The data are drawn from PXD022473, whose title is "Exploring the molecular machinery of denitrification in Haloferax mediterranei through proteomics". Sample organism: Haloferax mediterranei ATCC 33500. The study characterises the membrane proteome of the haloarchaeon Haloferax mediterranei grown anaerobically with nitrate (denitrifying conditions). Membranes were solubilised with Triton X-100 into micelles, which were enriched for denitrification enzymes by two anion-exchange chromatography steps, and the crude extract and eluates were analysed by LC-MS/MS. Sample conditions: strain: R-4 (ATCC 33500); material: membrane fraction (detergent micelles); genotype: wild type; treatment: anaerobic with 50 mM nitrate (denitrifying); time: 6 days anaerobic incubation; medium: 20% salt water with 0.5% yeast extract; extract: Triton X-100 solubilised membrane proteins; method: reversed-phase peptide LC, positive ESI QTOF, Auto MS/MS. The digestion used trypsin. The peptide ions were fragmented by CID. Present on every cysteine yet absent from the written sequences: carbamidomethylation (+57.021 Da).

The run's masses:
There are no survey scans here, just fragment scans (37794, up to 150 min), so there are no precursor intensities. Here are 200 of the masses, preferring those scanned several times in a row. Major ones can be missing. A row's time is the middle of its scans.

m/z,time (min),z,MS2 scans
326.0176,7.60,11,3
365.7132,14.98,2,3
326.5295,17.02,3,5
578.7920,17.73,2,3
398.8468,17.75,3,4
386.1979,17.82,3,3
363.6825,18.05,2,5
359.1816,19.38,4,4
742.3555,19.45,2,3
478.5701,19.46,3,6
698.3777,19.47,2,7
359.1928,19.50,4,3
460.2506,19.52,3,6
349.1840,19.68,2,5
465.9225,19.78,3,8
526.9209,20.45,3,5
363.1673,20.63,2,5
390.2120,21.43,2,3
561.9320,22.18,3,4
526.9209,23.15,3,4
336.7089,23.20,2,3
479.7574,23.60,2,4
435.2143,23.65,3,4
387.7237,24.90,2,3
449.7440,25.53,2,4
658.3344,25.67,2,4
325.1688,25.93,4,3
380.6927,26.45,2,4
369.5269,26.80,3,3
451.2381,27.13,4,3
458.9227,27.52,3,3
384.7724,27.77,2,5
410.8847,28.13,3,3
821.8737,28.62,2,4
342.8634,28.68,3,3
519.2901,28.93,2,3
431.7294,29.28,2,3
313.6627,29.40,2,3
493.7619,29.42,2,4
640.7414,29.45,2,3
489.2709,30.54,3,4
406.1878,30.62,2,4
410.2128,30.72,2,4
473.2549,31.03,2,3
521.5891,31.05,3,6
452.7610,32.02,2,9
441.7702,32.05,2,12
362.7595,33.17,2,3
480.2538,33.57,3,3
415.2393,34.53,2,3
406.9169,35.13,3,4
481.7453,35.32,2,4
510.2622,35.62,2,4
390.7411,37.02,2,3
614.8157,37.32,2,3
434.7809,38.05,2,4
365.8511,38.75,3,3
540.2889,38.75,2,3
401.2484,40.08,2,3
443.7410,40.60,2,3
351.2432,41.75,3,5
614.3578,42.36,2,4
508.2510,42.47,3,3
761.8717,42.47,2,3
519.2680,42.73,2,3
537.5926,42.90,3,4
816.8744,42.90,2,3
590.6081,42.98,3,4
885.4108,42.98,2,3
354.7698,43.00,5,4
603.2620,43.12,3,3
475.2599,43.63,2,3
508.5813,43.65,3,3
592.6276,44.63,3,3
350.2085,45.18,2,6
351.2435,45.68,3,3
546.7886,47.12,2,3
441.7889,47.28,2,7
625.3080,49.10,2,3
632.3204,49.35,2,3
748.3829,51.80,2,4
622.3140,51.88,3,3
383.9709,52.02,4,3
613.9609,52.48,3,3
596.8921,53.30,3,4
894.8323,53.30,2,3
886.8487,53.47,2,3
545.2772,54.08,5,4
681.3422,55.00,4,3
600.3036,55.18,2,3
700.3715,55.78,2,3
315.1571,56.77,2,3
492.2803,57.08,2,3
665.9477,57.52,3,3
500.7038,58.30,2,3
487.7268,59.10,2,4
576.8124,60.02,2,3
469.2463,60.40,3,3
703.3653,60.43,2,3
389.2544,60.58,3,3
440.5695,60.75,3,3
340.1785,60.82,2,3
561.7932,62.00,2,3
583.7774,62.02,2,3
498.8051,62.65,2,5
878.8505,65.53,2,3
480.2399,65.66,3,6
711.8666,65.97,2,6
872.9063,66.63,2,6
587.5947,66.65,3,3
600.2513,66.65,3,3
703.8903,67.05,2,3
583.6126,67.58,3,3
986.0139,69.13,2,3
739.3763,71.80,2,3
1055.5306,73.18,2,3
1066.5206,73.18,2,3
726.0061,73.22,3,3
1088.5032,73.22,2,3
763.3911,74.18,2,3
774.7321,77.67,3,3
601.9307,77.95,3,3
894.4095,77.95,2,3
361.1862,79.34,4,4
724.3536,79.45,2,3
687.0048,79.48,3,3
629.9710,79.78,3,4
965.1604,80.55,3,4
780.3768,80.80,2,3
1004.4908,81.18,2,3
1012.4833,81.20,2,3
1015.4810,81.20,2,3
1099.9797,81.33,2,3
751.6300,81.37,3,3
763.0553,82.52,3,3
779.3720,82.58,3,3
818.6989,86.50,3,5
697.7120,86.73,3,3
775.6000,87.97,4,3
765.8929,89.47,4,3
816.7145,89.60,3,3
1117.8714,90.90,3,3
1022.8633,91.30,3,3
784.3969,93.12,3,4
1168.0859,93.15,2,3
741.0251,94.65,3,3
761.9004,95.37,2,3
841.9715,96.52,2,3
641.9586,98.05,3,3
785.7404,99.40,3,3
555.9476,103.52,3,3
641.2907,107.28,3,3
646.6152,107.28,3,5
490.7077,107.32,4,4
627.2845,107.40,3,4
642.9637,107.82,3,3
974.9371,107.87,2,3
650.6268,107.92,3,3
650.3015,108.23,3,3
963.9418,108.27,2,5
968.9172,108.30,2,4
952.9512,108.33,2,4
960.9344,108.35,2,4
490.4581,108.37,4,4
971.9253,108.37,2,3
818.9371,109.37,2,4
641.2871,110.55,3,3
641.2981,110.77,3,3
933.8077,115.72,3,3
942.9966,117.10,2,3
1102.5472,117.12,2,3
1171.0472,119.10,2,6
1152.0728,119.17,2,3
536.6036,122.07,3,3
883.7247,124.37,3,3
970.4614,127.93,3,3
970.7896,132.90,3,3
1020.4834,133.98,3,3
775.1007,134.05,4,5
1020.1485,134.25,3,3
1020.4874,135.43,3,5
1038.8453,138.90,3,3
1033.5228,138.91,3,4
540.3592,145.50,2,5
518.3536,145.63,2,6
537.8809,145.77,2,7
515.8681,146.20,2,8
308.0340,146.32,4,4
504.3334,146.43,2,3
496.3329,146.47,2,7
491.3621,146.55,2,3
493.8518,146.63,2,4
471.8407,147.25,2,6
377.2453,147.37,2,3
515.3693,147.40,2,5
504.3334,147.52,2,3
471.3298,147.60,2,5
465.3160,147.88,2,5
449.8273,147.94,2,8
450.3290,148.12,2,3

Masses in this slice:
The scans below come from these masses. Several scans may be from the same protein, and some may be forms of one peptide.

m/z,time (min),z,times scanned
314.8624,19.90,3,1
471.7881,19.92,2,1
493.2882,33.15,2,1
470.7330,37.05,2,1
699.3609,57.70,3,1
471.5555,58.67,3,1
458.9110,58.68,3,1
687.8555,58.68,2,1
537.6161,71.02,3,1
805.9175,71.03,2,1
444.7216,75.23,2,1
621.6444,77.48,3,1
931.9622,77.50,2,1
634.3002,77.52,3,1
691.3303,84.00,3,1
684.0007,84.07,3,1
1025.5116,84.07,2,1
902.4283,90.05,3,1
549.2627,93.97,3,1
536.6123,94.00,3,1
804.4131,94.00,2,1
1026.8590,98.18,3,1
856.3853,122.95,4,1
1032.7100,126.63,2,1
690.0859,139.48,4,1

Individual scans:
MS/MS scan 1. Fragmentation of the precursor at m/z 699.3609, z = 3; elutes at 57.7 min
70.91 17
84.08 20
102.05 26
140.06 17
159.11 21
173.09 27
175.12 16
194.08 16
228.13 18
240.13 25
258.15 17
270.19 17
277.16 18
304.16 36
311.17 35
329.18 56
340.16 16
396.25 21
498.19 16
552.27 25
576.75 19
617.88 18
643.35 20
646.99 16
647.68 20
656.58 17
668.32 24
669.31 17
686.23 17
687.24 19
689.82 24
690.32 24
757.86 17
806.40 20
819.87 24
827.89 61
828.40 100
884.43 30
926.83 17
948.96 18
Hits:
1. GVTAIPKATSEGHIEDNWK(carb) (confidence 0.35)
Source protein: Aldehyde reductase (yafB, I3R2W9), if the peptide is right
Assigned peaks: immonium K-NH3 at 84.08, immonium E at 102.05, y_1-NH3+ at 173.09, b_3-H2O+ at 240.13, b_3+ at 258.15, b_4-H2O+ at 311.17, b_4+ at 329.18, y_14++ at 827.89, y_14++ M+1 at 828.40, y_15++ at 884.43

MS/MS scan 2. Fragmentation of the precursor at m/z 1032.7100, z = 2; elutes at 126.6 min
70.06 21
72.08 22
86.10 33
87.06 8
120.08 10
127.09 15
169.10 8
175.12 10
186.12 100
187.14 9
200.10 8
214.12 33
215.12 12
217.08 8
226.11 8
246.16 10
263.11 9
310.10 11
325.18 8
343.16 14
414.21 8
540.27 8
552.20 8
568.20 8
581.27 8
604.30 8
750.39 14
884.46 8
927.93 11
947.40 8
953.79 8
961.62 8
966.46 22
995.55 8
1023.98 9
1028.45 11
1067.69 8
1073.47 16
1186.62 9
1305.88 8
Hits: unassigned

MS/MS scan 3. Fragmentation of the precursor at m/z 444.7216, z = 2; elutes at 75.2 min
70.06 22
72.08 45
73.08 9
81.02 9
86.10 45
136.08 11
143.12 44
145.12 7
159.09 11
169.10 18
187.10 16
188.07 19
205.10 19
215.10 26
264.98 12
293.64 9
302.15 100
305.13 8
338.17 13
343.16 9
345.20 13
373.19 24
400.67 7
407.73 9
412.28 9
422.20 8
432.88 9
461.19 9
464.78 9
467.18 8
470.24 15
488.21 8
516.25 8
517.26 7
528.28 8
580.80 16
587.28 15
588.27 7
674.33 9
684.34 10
Hits:
1. VDPGFAPW (confidence 0.90)
Source protein: Aldehyde reductase (yafB, I3R2W9)
Assigned peaks: immonium P at 70.06, immonium V at 72.08, immonium W at 159.09, int. AP at 169.10, a_2+ at 187.10, y_1+ at 205.10, b_2+ at 215.10, y_2+ at 302.15, y_3+ at 373.19, int. PGFAP at 470.24, b_5+ at 516.25, b_6+ at 587.28, y_6+ at 674.33, b_7+ at 684.34

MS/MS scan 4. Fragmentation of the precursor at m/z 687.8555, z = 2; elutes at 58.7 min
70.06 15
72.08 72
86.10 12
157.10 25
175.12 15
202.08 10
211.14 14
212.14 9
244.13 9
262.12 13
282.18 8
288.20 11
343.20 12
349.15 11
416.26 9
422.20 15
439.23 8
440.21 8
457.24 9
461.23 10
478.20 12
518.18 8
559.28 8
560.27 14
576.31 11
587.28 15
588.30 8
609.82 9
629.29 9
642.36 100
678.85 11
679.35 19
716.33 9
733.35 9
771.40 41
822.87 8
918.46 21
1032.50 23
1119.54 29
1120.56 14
Hits:
1. VGVSNFEPEQLR (confidence 0.99)
Source protein: Aldehyde reductase (yafB, I3R2W9)
Assigned peaks: immonium P at 70.06, immonium V at 72.08, immonium L/I at 86.10, b_2+ at 157.10, y_1+ at 175.12, int. SN at 202.08, int. GVS at 244.13, int. NF at 262.12, y_2+ at 288.20, b_4+ at 343.20, int. SNF at 349.15, y_3+ at 416.26, b_5-H2O+ at 439.23, b_5-NH3+ at 440.21, b_5+ at 457.24, y_9++ at 560.27, b_6-NH3+ at 587.28, y_5+ at 642.36, p-H2O++ at 678.85, b_7-NH3+ at 716.33, b_7+ at 733.35, y_6+ at 771.40, y_7+ at 918.46, y_8+ at 1032.50, y_9+ at 1119.54

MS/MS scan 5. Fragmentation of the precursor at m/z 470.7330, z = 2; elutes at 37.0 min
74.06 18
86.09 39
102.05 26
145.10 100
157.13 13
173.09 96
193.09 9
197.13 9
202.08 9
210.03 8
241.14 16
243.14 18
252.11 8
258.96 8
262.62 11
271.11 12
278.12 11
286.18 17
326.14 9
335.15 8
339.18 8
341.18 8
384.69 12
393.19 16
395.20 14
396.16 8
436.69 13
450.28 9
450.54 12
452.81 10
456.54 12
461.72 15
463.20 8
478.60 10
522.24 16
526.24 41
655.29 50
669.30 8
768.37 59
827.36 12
Hits:
1. TALEMGYR (confidence 0.99)
Source protein: Aldehyde reductase (yafB, I3R2W9)
Assigned peaks: immonium L/I at 86.09, immonium E at 102.05, a_2+ at 145.10, b_2+ at 173.09, b_3+ at 286.18, y_6++ at 384.69, y_3+ at 395.20, y_4+ at 526.24, y_5+ at 655.29, y_6+ at 768.37

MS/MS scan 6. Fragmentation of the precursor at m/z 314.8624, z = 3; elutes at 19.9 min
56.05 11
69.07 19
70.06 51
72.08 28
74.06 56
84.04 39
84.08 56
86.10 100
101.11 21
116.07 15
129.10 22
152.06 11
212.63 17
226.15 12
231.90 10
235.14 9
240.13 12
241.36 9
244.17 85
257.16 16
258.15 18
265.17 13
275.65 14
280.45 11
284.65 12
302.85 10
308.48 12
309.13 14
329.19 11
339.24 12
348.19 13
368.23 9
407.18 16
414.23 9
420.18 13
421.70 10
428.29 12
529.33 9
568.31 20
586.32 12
Hits:
1. EKGVTAIPK (confidence 0.90)
Source protein: Aldehyde reductase (yafB, I3R2W9)
Assigned peaks: immonium P at 70.06, immonium V at 72.08, y_1++ at 74.06, immonium E-H2O at 84.04, immonium K-NH3 at 84.08, immonium L/I at 86.10, immonium K at 101.11, y_1-H2O+ at 129.10, y_2-H2O+ at 226.15, b_2-H2O+ at 240.13, y_2+ at 244.17, b_2+ at 258.15, y_5++ at 265.17, b_6-H2O++ at 284.65, b_4+ at 414.23, y_4+ at 428.29, y_5+ at 529.33, b_6-H2O+ at 568.31, b_6+ at 586.32

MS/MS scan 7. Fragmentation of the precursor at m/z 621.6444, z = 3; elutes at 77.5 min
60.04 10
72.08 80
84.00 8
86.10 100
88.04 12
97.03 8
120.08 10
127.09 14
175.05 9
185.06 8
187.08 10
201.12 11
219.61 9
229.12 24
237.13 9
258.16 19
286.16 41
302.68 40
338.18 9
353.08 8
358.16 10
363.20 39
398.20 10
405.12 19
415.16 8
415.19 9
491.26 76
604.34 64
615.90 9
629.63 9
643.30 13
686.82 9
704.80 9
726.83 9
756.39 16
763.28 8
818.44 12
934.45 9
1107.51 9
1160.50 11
Hits:
1. VWIDELSSDDVIQSTR (confidence 0.99)
Source protein: Aldehyde reductase (yafB, I3R2W9)
Assigned peaks: immonium S at 60.04, immonium V at 72.08, immonium L/I at 86.10, immonium D at 88.04, int. LS at 201.12, int. ID at 229.12, y_4-H2O++ at 237.13, a_2+ at 258.16, b_2+ at 286.16, y_5++ at 302.68, y_3+ at 363.20, int. SSDD at 405.12, int. WID at 415.19, y_4+ at 491.26, y_5+ at 604.34, b_5+ at 643.30, b_6+ at 756.39, y_7+ at 818.44, y_10+ at 1107.51, b_10+ at 1160.50

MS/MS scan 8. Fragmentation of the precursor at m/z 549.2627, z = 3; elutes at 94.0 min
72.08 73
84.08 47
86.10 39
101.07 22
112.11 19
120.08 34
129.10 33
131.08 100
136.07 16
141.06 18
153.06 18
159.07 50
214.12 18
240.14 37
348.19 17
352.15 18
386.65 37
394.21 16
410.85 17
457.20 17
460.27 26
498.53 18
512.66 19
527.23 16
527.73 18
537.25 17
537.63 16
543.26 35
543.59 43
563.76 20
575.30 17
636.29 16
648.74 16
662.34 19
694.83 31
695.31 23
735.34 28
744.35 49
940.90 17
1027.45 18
Hits:
1. GTVFDVDVLSDIAEK, carrying a calcium ion in place of two protons (+37.947 Da) at an undetermined site (confidence 0.90)
Source protein: Aldehyde reductase (yafB, I3R2W9)
Assigned peaks: immonium V at 72.08, immonium K-NH3 at 84.08, immonium L/I at 86.10, immonium F at 120.08, y_1-H2O+ at 129.10, a_2+ at 131.08, b_2-H2O+ at 141.06, b_2+ at 159.07, b_3-H2O+ at 240.14, int. TVF at 348.19, y_4+ at 460.27, p-H2O+++ at 543.26, p-NH3+++ at 543.59, y_10++ at 563.76, y_5+ at 575.30, y_6+ at 662.34, y_12++ at 694.83, y_13-H2O++ at 735.34, y_13++ at 744.35, y_9+ at 1027.45

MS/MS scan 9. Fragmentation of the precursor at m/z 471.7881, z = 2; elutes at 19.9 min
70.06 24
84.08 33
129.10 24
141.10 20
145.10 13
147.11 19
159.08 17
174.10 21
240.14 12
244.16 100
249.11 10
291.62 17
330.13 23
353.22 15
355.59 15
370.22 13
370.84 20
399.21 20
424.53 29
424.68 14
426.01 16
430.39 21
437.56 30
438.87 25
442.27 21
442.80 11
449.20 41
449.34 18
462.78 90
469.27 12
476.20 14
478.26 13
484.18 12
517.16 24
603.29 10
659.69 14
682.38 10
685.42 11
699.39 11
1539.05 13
Hits:
1. EKGVTAIPK (confidence 0.90)
Source protein: Aldehyde reductase (yafB, I3R2W9)
Assigned peaks: immonium P at 70.06, immonium K-NH3 at 84.08, y_1-H2O+ at 129.10, b_2-H2O+ at 240.14, y_2+ at 244.16, p-H2O++ at 462.78, b_7-NH3+ at 682.38, y_7+ at 685.42, b_7+ at 699.39

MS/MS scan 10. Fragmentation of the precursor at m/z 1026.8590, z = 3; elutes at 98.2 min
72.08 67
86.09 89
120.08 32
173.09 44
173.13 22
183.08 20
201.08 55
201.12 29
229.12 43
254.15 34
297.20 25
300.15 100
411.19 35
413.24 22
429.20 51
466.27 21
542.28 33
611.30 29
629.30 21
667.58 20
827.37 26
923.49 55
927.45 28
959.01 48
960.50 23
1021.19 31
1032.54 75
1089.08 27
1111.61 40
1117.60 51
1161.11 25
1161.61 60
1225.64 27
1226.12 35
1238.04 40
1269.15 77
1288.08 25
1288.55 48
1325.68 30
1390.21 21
Hits:
1. EAVELSESGIFANQIELHPLLQQDELR (confidence 0.90)
Source protein: Aldehyde reductase (yafB, I3R2W9)
Assigned peaks: immonium V at 72.08, immonium L/I at 86.09, immonium F at 120.08, a_2+ at 173.09, b_2-H2O+ at 183.08, b_2+ at 201.08, int. VE at 229.12, b_3+ at 300.15, b_4-H2O+ at 411.19, int. AVEL at 413.24, b_4+ at 429.20, b_5+ at 542.28, b_6-H2O+ at 611.30, b_6+ at 629.30, b_8-H2O+ at 827.37, y_15++ at 923.49, y_16++ at 959.01, p-NH3+++ at 1021.19, y_17++ at 1032.54, y_18++ at 1089.08, y_9+ at 1111.61, y_19++ at 1117.60, y_20++ at 1161.11, y_20++ M+1 at 1161.61, y_21++ at 1225.64, y_22++ at 1269.15, y_23++ at 1325.68, y_24++ at 1390.21

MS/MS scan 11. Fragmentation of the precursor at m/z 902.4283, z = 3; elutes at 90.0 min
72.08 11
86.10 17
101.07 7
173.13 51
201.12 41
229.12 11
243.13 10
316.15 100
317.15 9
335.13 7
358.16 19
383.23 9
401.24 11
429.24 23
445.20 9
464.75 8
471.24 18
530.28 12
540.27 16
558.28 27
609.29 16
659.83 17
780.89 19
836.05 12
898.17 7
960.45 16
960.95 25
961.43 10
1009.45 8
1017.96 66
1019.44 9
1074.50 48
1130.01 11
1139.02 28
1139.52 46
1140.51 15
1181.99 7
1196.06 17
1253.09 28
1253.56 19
Hits:
1. SLDLELDDEDIETIDAIEETDRR (confidence 0.90)
Source protein: Aldehyde reductase (yafB, I3R2W9)
Assigned peaks: immonium L/I at 86.10, a_2+ at 173.13, b_2+ at 201.12, int. LD at 229.12, b_3+ at 316.15, int. DLE at 358.16, a_4+ at 401.24, b_4+ at 429.24, int. LDLE at 471.24, b_5-H2O+ at 540.27, b_5+ at 558.28, y_11++ at 659.83, y_13++ at 780.89, y_16++ at 960.45, y_16++ M+1 at 960.95, y_17-NH3++ at 1009.45, y_17++ at 1017.96, y_18++ at 1074.50, y_19-H2O++ at 1130.01, y_19++ at 1139.02, y_19++ M+1 at 1139.52, y_21++ at 1253.09

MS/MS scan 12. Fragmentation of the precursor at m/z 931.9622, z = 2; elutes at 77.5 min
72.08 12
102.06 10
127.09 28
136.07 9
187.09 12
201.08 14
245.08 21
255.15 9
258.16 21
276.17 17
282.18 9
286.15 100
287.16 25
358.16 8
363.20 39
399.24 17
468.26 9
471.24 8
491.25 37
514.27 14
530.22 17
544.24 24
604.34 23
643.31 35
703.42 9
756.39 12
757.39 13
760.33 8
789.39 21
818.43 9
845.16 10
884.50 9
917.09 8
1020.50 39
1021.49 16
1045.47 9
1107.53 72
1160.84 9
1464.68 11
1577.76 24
Same neutral mass as scan 7, at another charge and at about the same time. Recurring here: that scan's b_2+, b_5+, b_6+, y_3+, y_4+, y_5+, y_7+ and y_10+.
Hits:
1. VWIDELSSDDVIQSTR (confidence 0.99)
Source protein: Aldehyde reductase (yafB, I3R2W9)
Assigned peaks: immonium V at 72.08, immonium E at 102.06, int. DE at 245.08, a_2+ at 258.16, y_2+ at 276.17, b_2+ at 286.15, y_3+ at 363.20, b_3+ at 399.24, int. IDEL at 471.24, y_4+ at 491.25, b_4+ at 514.27, int. WIDE at 544.24, y_5+ at 604.34, b_5+ at 643.31, y_6+ at 703.42, b_6+ at 756.39, y_14++ at 789.39, y_7+ at 818.43, y_9+ at 1020.50, b_9+ at 1045.47, y_10+ at 1107.53, y_13+ at 1464.68, y_14+ at 1577.76

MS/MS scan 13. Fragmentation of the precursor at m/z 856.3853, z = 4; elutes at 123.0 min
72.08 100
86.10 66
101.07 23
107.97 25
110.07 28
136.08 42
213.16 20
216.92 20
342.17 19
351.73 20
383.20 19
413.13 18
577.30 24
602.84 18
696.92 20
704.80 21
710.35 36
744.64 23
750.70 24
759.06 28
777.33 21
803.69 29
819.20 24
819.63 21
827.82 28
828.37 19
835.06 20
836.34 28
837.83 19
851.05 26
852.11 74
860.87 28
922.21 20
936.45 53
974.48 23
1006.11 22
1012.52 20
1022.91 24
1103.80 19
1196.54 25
Hits: unassigned

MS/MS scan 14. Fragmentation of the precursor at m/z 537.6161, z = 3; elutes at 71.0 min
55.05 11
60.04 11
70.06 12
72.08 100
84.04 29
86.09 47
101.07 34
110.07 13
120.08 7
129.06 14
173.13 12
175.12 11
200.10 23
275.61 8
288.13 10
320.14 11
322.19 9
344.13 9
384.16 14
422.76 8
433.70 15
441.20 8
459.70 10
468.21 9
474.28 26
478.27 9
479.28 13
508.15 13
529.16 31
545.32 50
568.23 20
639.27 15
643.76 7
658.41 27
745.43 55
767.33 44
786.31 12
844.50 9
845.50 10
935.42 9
Hits:
1. HDVSEAQVSLAWIR (confidence 0.99)
Source protein: Aldehyde reductase (yafB, I3R2W9)
Assigned peaks: immonium S at 60.04, immonium V at 72.08, immonium E-H2O at 84.04, immonium L/I at 86.09, immonium Q at 101.07, int. AQ at 200.10, b_5-H2O++ at 275.61, b_6++ at 320.14, b_7++ at 384.16, y_7++ at 422.76, b_8++ at 433.70, b_9-H2O++ at 468.21, y_3+ at 474.28, y_8-NH3++ at 478.27, y_4+ at 545.32, b_5+ at 568.23, b_6+ at 639.27, y_5+ at 658.41, y_6+ at 745.43, b_7+ at 767.33, y_7+ at 844.50, b_9-H2O+ at 935.42

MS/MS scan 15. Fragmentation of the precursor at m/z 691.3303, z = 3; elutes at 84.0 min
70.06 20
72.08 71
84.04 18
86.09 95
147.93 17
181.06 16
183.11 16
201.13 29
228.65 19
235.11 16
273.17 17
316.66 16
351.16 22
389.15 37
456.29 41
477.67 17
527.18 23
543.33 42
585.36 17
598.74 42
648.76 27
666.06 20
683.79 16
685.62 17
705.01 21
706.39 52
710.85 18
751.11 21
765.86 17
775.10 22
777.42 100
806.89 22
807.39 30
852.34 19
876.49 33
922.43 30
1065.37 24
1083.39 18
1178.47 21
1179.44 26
Hits:
1. EVCADEDIEIVAYSPLAR plus a sodium ion in place of a proton (+21.982 Da), site not determined (confidence 0.90)
Source protein: Aldehyde reductase (yafB, I3R2W9)
Assigned peaks: immonium P at 70.06, immonium V at 72.08, immonium E-H2O at 84.04, immonium L/I at 86.09, a_2+ at 201.13, y_4++ at 228.65, int. AY at 235.11, b_3+ at 389.15, y_4+ at 456.29, y_5+ at 543.33, y_6+ at 706.39, y_7+ at 777.42, y_14++ at 806.89, y_14++ M+1 at 807.39, y_8+ at 876.49, y_16++ at 922.43, b_9-H2O+ at 1065.37, b_9+ at 1083.39, b_10-H2O+ at 1178.47

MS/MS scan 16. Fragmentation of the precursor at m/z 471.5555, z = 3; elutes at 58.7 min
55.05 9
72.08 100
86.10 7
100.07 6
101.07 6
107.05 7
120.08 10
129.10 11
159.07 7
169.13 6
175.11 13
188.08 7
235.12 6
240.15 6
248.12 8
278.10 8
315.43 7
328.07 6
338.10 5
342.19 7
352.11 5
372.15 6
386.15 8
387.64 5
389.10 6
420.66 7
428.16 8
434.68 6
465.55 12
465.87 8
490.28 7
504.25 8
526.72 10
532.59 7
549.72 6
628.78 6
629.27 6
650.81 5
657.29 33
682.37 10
Hits:
1. VGVSNFEPEQLR with a calcium ion in place of two protons (+37.947 Da); the site is not settled (confidence 0.30)
Source protein: Aldehyde reductase (yafB, I3R2W9), if the peptide is right
Assigned peaks: immonium V at 72.08, immonium L/I at 86.10, immonium F at 120.08, a_2+ at 129.10, p-H2O+++ at 465.55, p-NH3+++ at 465.87, y_8-H2O++ at 526.72, y_10++ at 628.78, y_11++ at 657.29

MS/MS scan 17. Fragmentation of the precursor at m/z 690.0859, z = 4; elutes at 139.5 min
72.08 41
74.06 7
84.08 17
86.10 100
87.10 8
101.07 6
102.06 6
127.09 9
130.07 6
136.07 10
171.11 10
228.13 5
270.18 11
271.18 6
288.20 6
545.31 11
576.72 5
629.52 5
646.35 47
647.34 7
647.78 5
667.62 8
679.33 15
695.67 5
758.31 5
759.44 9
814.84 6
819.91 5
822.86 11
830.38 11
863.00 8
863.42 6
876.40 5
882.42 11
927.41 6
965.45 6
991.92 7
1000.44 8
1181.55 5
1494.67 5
Hits: unassigned

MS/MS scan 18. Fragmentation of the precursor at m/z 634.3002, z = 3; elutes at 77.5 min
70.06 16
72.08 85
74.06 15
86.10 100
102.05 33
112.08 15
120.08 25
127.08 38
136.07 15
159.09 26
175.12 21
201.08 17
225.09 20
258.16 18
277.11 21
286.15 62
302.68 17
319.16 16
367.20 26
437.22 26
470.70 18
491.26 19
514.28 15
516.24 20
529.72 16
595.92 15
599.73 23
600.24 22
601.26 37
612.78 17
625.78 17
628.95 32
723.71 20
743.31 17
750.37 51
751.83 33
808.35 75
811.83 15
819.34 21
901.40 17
Hits: none found

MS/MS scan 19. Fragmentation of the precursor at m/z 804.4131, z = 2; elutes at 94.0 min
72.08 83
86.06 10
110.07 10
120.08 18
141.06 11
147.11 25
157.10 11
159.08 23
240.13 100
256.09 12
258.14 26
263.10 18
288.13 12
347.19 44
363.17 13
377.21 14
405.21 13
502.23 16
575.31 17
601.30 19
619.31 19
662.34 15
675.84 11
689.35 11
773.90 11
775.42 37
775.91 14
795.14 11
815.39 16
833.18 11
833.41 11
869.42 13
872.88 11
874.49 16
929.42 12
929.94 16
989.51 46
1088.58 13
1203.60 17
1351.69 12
Relative to scan 8, this peptide measures about 37.95 Da lighter. Recurring here: that scan's b_2+, y_5+ and y_6+. Shifted by that mass, divided by the ion's charge: scan 8's y_9+ to 989.51, y_12++ to 675.84.
Hits:
1. GTVFDVDVLSDIAEK (confidence 0.99)
Source protein: Aldehyde reductase (yafB, I3R2W9)
Assigned peaks: immonium V at 72.08, immonium F at 120.08, y_1+ at 147.11, b_2+ at 159.08, b_3-H2O+ at 240.13, b_3+ at 258.14, int. FD at 263.10, y_3+ at 347.19, b_4+ at 405.21, b_5-H2O+ at 502.23, y_5+ at 575.31, b_6-H2O+ at 601.30, b_6+ at 619.31, y_6+ at 662.34, y_12++ at 675.84, y_7+ at 775.42, y_14++ at 775.91, b_8-H2O+ at 815.39, b_8+ at 833.41, y_8+ at 874.49, y_9+ at 989.51, y_10+ at 1088.58, y_11+ at 1203.60

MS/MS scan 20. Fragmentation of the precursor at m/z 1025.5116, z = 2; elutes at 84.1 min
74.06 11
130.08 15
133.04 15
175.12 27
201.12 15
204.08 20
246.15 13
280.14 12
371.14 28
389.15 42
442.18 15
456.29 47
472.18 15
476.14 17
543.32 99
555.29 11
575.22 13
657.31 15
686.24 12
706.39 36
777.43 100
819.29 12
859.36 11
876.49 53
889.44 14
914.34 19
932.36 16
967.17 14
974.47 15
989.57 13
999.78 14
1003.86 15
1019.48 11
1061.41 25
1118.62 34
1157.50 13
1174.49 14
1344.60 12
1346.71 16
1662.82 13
Against scan 15, this peptide measures about 21.96 Da lighter. The peaks in common include scan 15's b_3+, y_4+, y_5+, y_6+, y_7+ and y_8+. Shifted by that mass: scan 15's b_9+ to 1061.41.
Hits:
1. EVCADEDIEIVAYSPLAR (confidence 0.90)
Source protein: Aldehyde reductase (yafB, I3R2W9)
Assigned peaks: y_1+ at 175.12, a_2+ at 201.12, b_3-H2O+ at 371.14, b_3+ at 389.15, b_4-H2O+ at 442.18, y_4+ at 456.29, y_5+ at 543.32, b_5+ at 575.22, b_6-H2O+ at 686.24, y_6+ at 706.39, y_7+ at 777.43, b_7+ at 819.29, y_8+ at 876.49, b_8-H2O+ at 914.34, b_8+ at 932.36, y_9+ at 989.57, b_9+ at 1061.41, y_10+ at 1118.62, b_10+ at 1174.49, b_12+ at 1344.60, y_12+ at 1346.71

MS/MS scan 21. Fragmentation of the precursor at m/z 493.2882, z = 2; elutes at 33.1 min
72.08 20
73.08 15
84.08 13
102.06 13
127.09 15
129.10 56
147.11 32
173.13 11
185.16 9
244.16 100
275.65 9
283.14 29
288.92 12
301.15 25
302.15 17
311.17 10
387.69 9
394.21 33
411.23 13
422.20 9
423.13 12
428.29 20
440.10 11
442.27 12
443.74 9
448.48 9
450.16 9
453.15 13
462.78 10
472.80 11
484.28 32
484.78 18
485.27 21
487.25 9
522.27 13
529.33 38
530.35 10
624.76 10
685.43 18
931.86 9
Compared with scan 6, this peptide measures about 43.00 Da heavier. Recurring here: that scan's y_2+, y_4+ and y_5+.
Hits:
1. EK(carb)GVTAIPK (confidence 0.85)
Source protein: Aldehyde reductase (yafB, I3R2W9)
Assigned peaks: immonium V at 72.08, immonium K-NH3 at 84.08, a_1+ at 102.06, y_1-H2O+ at 129.10, y_1+ at 147.11, y_2+ at 244.16, b_2-H2O+ at 283.14, b_2+ at 301.15, b_8-H2O++ at 411.23, y_4+ at 428.29, p-H2O++ at 484.28, p-NH3++ at 484.78, y_5+ at 529.33, y_7+ at 685.43

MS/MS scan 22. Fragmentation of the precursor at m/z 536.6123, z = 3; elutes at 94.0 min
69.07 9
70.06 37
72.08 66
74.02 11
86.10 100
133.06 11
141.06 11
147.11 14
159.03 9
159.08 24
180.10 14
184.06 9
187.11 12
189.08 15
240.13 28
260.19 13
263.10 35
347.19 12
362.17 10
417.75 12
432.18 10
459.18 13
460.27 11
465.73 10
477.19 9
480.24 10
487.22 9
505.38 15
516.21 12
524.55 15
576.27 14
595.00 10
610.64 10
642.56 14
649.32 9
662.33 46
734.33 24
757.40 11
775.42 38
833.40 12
Same neutral mass as scan 19, at another charge and at about the same time. The peaks in common include scan 19's b_2+, b_8+, y_1+, y_3+, y_6+ and y_7+.
Hits:
1. GTVFDVDVLSDIAEK (confidence 0.99)
Source protein: Aldehyde reductase (yafB, I3R2W9)
Assigned peaks: immonium V at 72.08, immonium L/I at 86.10, b_2-H2O+ at 141.06, y_1+ at 147.11, b_2+ at 159.08, b_3-H2O+ at 240.13, int. FD at 263.10, y_3+ at 347.19, int. VFD at 362.17, y_4+ at 460.27, int. FDVD at 477.19, y_6+ at 662.33, b_7+ at 734.33, y_7-H2O+ at 757.40, y_7+ at 775.42, b_8+ at 833.40

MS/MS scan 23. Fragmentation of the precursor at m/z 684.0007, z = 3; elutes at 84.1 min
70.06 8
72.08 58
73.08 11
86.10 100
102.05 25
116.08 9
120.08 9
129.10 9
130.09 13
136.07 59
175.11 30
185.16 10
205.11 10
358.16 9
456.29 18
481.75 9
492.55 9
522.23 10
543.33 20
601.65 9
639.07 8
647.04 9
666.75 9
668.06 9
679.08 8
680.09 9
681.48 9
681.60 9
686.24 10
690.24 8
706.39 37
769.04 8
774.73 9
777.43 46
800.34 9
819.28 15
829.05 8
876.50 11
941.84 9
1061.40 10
Same neutral mass as scan 20, in a different charge state and at about the same time. The peaks in common include that scan's b_7+, b_9+, y_4+, y_5+, y_6+, y_7+ and y_8+.
Hits:
1. EVCADEDIEIVAYSPLAR (confidence 0.90)
Source protein: Aldehyde reductase (yafB, I3R2W9)
Assigned peaks: immonium P at 70.06, immonium V at 72.08, immonium L/I at 86.10, a_1+ at 102.05, immonium Y at 136.07, y_4+ at 456.29, y_5+ at 543.33, b_6-H2O+ at 686.24, y_6+ at 706.39, y_7+ at 777.43, b_7+ at 819.28, y_8+ at 876.50, b_9+ at 1061.40

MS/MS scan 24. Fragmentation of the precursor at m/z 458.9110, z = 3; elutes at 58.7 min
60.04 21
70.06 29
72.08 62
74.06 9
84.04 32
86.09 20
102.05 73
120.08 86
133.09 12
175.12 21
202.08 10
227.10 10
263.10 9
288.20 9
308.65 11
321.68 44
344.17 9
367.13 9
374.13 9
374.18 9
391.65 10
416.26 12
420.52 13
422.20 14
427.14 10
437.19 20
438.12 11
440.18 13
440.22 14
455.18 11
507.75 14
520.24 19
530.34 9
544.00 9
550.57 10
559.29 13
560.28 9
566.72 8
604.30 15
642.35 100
The same neutral mass as scan 4, in a different charge state and at about the same time. Shared peaks include that scan's y_1+, y_2+, y_3+, y_5+ and y_9++.
Hits:
1. VGVSNFEPEQLR (confidence 0.90)
Source protein: Aldehyde reductase (yafB, I3R2W9)
Assigned peaks: immonium S at 60.04, immonium P at 70.06, immonium V at 72.08, immonium E-H2O at 84.04, immonium L/I at 86.09, immonium E at 102.05, immonium F at 120.08, y_1+ at 175.12, int. EP at 227.10, y_2+ at 288.20, y_5++ at 321.68, y_3+ at 416.26, b_5-NH3+ at 440.22, y_8-H2O++ at 507.75, y_9++ at 560.28, b_6+ at 604.30, y_5+ at 642.35

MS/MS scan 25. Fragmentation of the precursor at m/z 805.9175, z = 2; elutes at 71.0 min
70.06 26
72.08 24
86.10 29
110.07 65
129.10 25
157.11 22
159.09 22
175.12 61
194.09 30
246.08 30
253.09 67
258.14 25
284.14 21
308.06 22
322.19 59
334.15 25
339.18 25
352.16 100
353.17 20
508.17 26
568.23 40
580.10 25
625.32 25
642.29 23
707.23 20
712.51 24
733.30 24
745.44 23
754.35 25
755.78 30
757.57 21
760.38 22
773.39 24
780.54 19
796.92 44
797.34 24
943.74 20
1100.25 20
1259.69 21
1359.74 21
Hits:
1. HDVSEAQVSLAWIR (confidence 0.90)
Source protein: Aldehyde reductase (yafB, I3R2W9)
Assigned peaks: immonium V at 72.08, immonium L/I at 86.10, immonium H at 110.07, y_1-H2O+ at 157.11, y_1+ at 175.12, b_2+ at 253.09, b_3-H2O+ at 334.15, b_3+ at 352.16, b_5+ at 568.23, y_6+ at 745.44, p-H2O++ at 796.92, y_11+ at 1259.69

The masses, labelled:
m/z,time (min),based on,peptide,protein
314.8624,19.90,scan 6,EKGVTAIPK,yafB
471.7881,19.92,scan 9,EKGVTAIPK,yafB
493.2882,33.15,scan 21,EK(carb)GVTAIPK,yafB
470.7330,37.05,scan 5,TALEMGYR,yafB
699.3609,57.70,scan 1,GVTAIPKATSEGHIEDNWK(carb) (only a guess),"yafB, if the peptide is right"
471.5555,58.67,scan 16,"VGVSNFEPEQLR, carrying a calcium ion in place of two protons (+37.947 Da) at an undetermined site (only a guess)","yafB, if the peptide is right"
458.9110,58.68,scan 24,VGVSNFEPEQLR,yafB
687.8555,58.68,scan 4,VGVSNFEPEQLR,yafB
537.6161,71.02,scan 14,HDVSEAQVSLAWIR,yafB
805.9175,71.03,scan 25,HDVSEAQVSLAWIR,yafB
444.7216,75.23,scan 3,VDPGFAPW,yafB
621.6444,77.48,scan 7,VWIDELSSDDVIQSTR,yafB
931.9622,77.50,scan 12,VWIDELSSDDVIQSTR,yafB
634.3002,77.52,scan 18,not assigned,-
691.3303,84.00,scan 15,EVCADEDIEIVAYSPLAR with a sodium ion in place of a proton (+21.982 Da); the site is not settled,yafB
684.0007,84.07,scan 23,EVCADEDIEIVAYSPLAR,yafB
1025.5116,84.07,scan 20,EVCADEDIEIVAYSPLAR,yafB
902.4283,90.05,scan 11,SLDLELDDEDIETIDAIEETDRR,yafB
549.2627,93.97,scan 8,GTVFDVDVLSDIAEK with a calcium ion in place of two protons (+37.947 Da); the site is not settled,yafB
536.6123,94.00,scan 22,GTVFDVDVLSDIAEK,yafB
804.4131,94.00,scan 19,GTVFDVDVLSDIAEK,yafB
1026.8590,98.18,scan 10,EAVELSESGIFANQIELHPLLQQDELR,yafB
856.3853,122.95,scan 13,not assigned,-
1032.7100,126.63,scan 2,not assigned,-
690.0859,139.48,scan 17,not assigned,-

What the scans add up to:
- Scans 3, 4, 5, 6, 7, 8, 9, 10, 11, 12, 14, 15, 19, 20, 21, 22, 23, 24 and 25: 10 peptides of Aldehyde reductase (yafB, I3R2W9). These scans cover residues 39-46, 80-95, 139-233 and 246-276 of its 276 residues. Scans 1 and 16 may belong here too.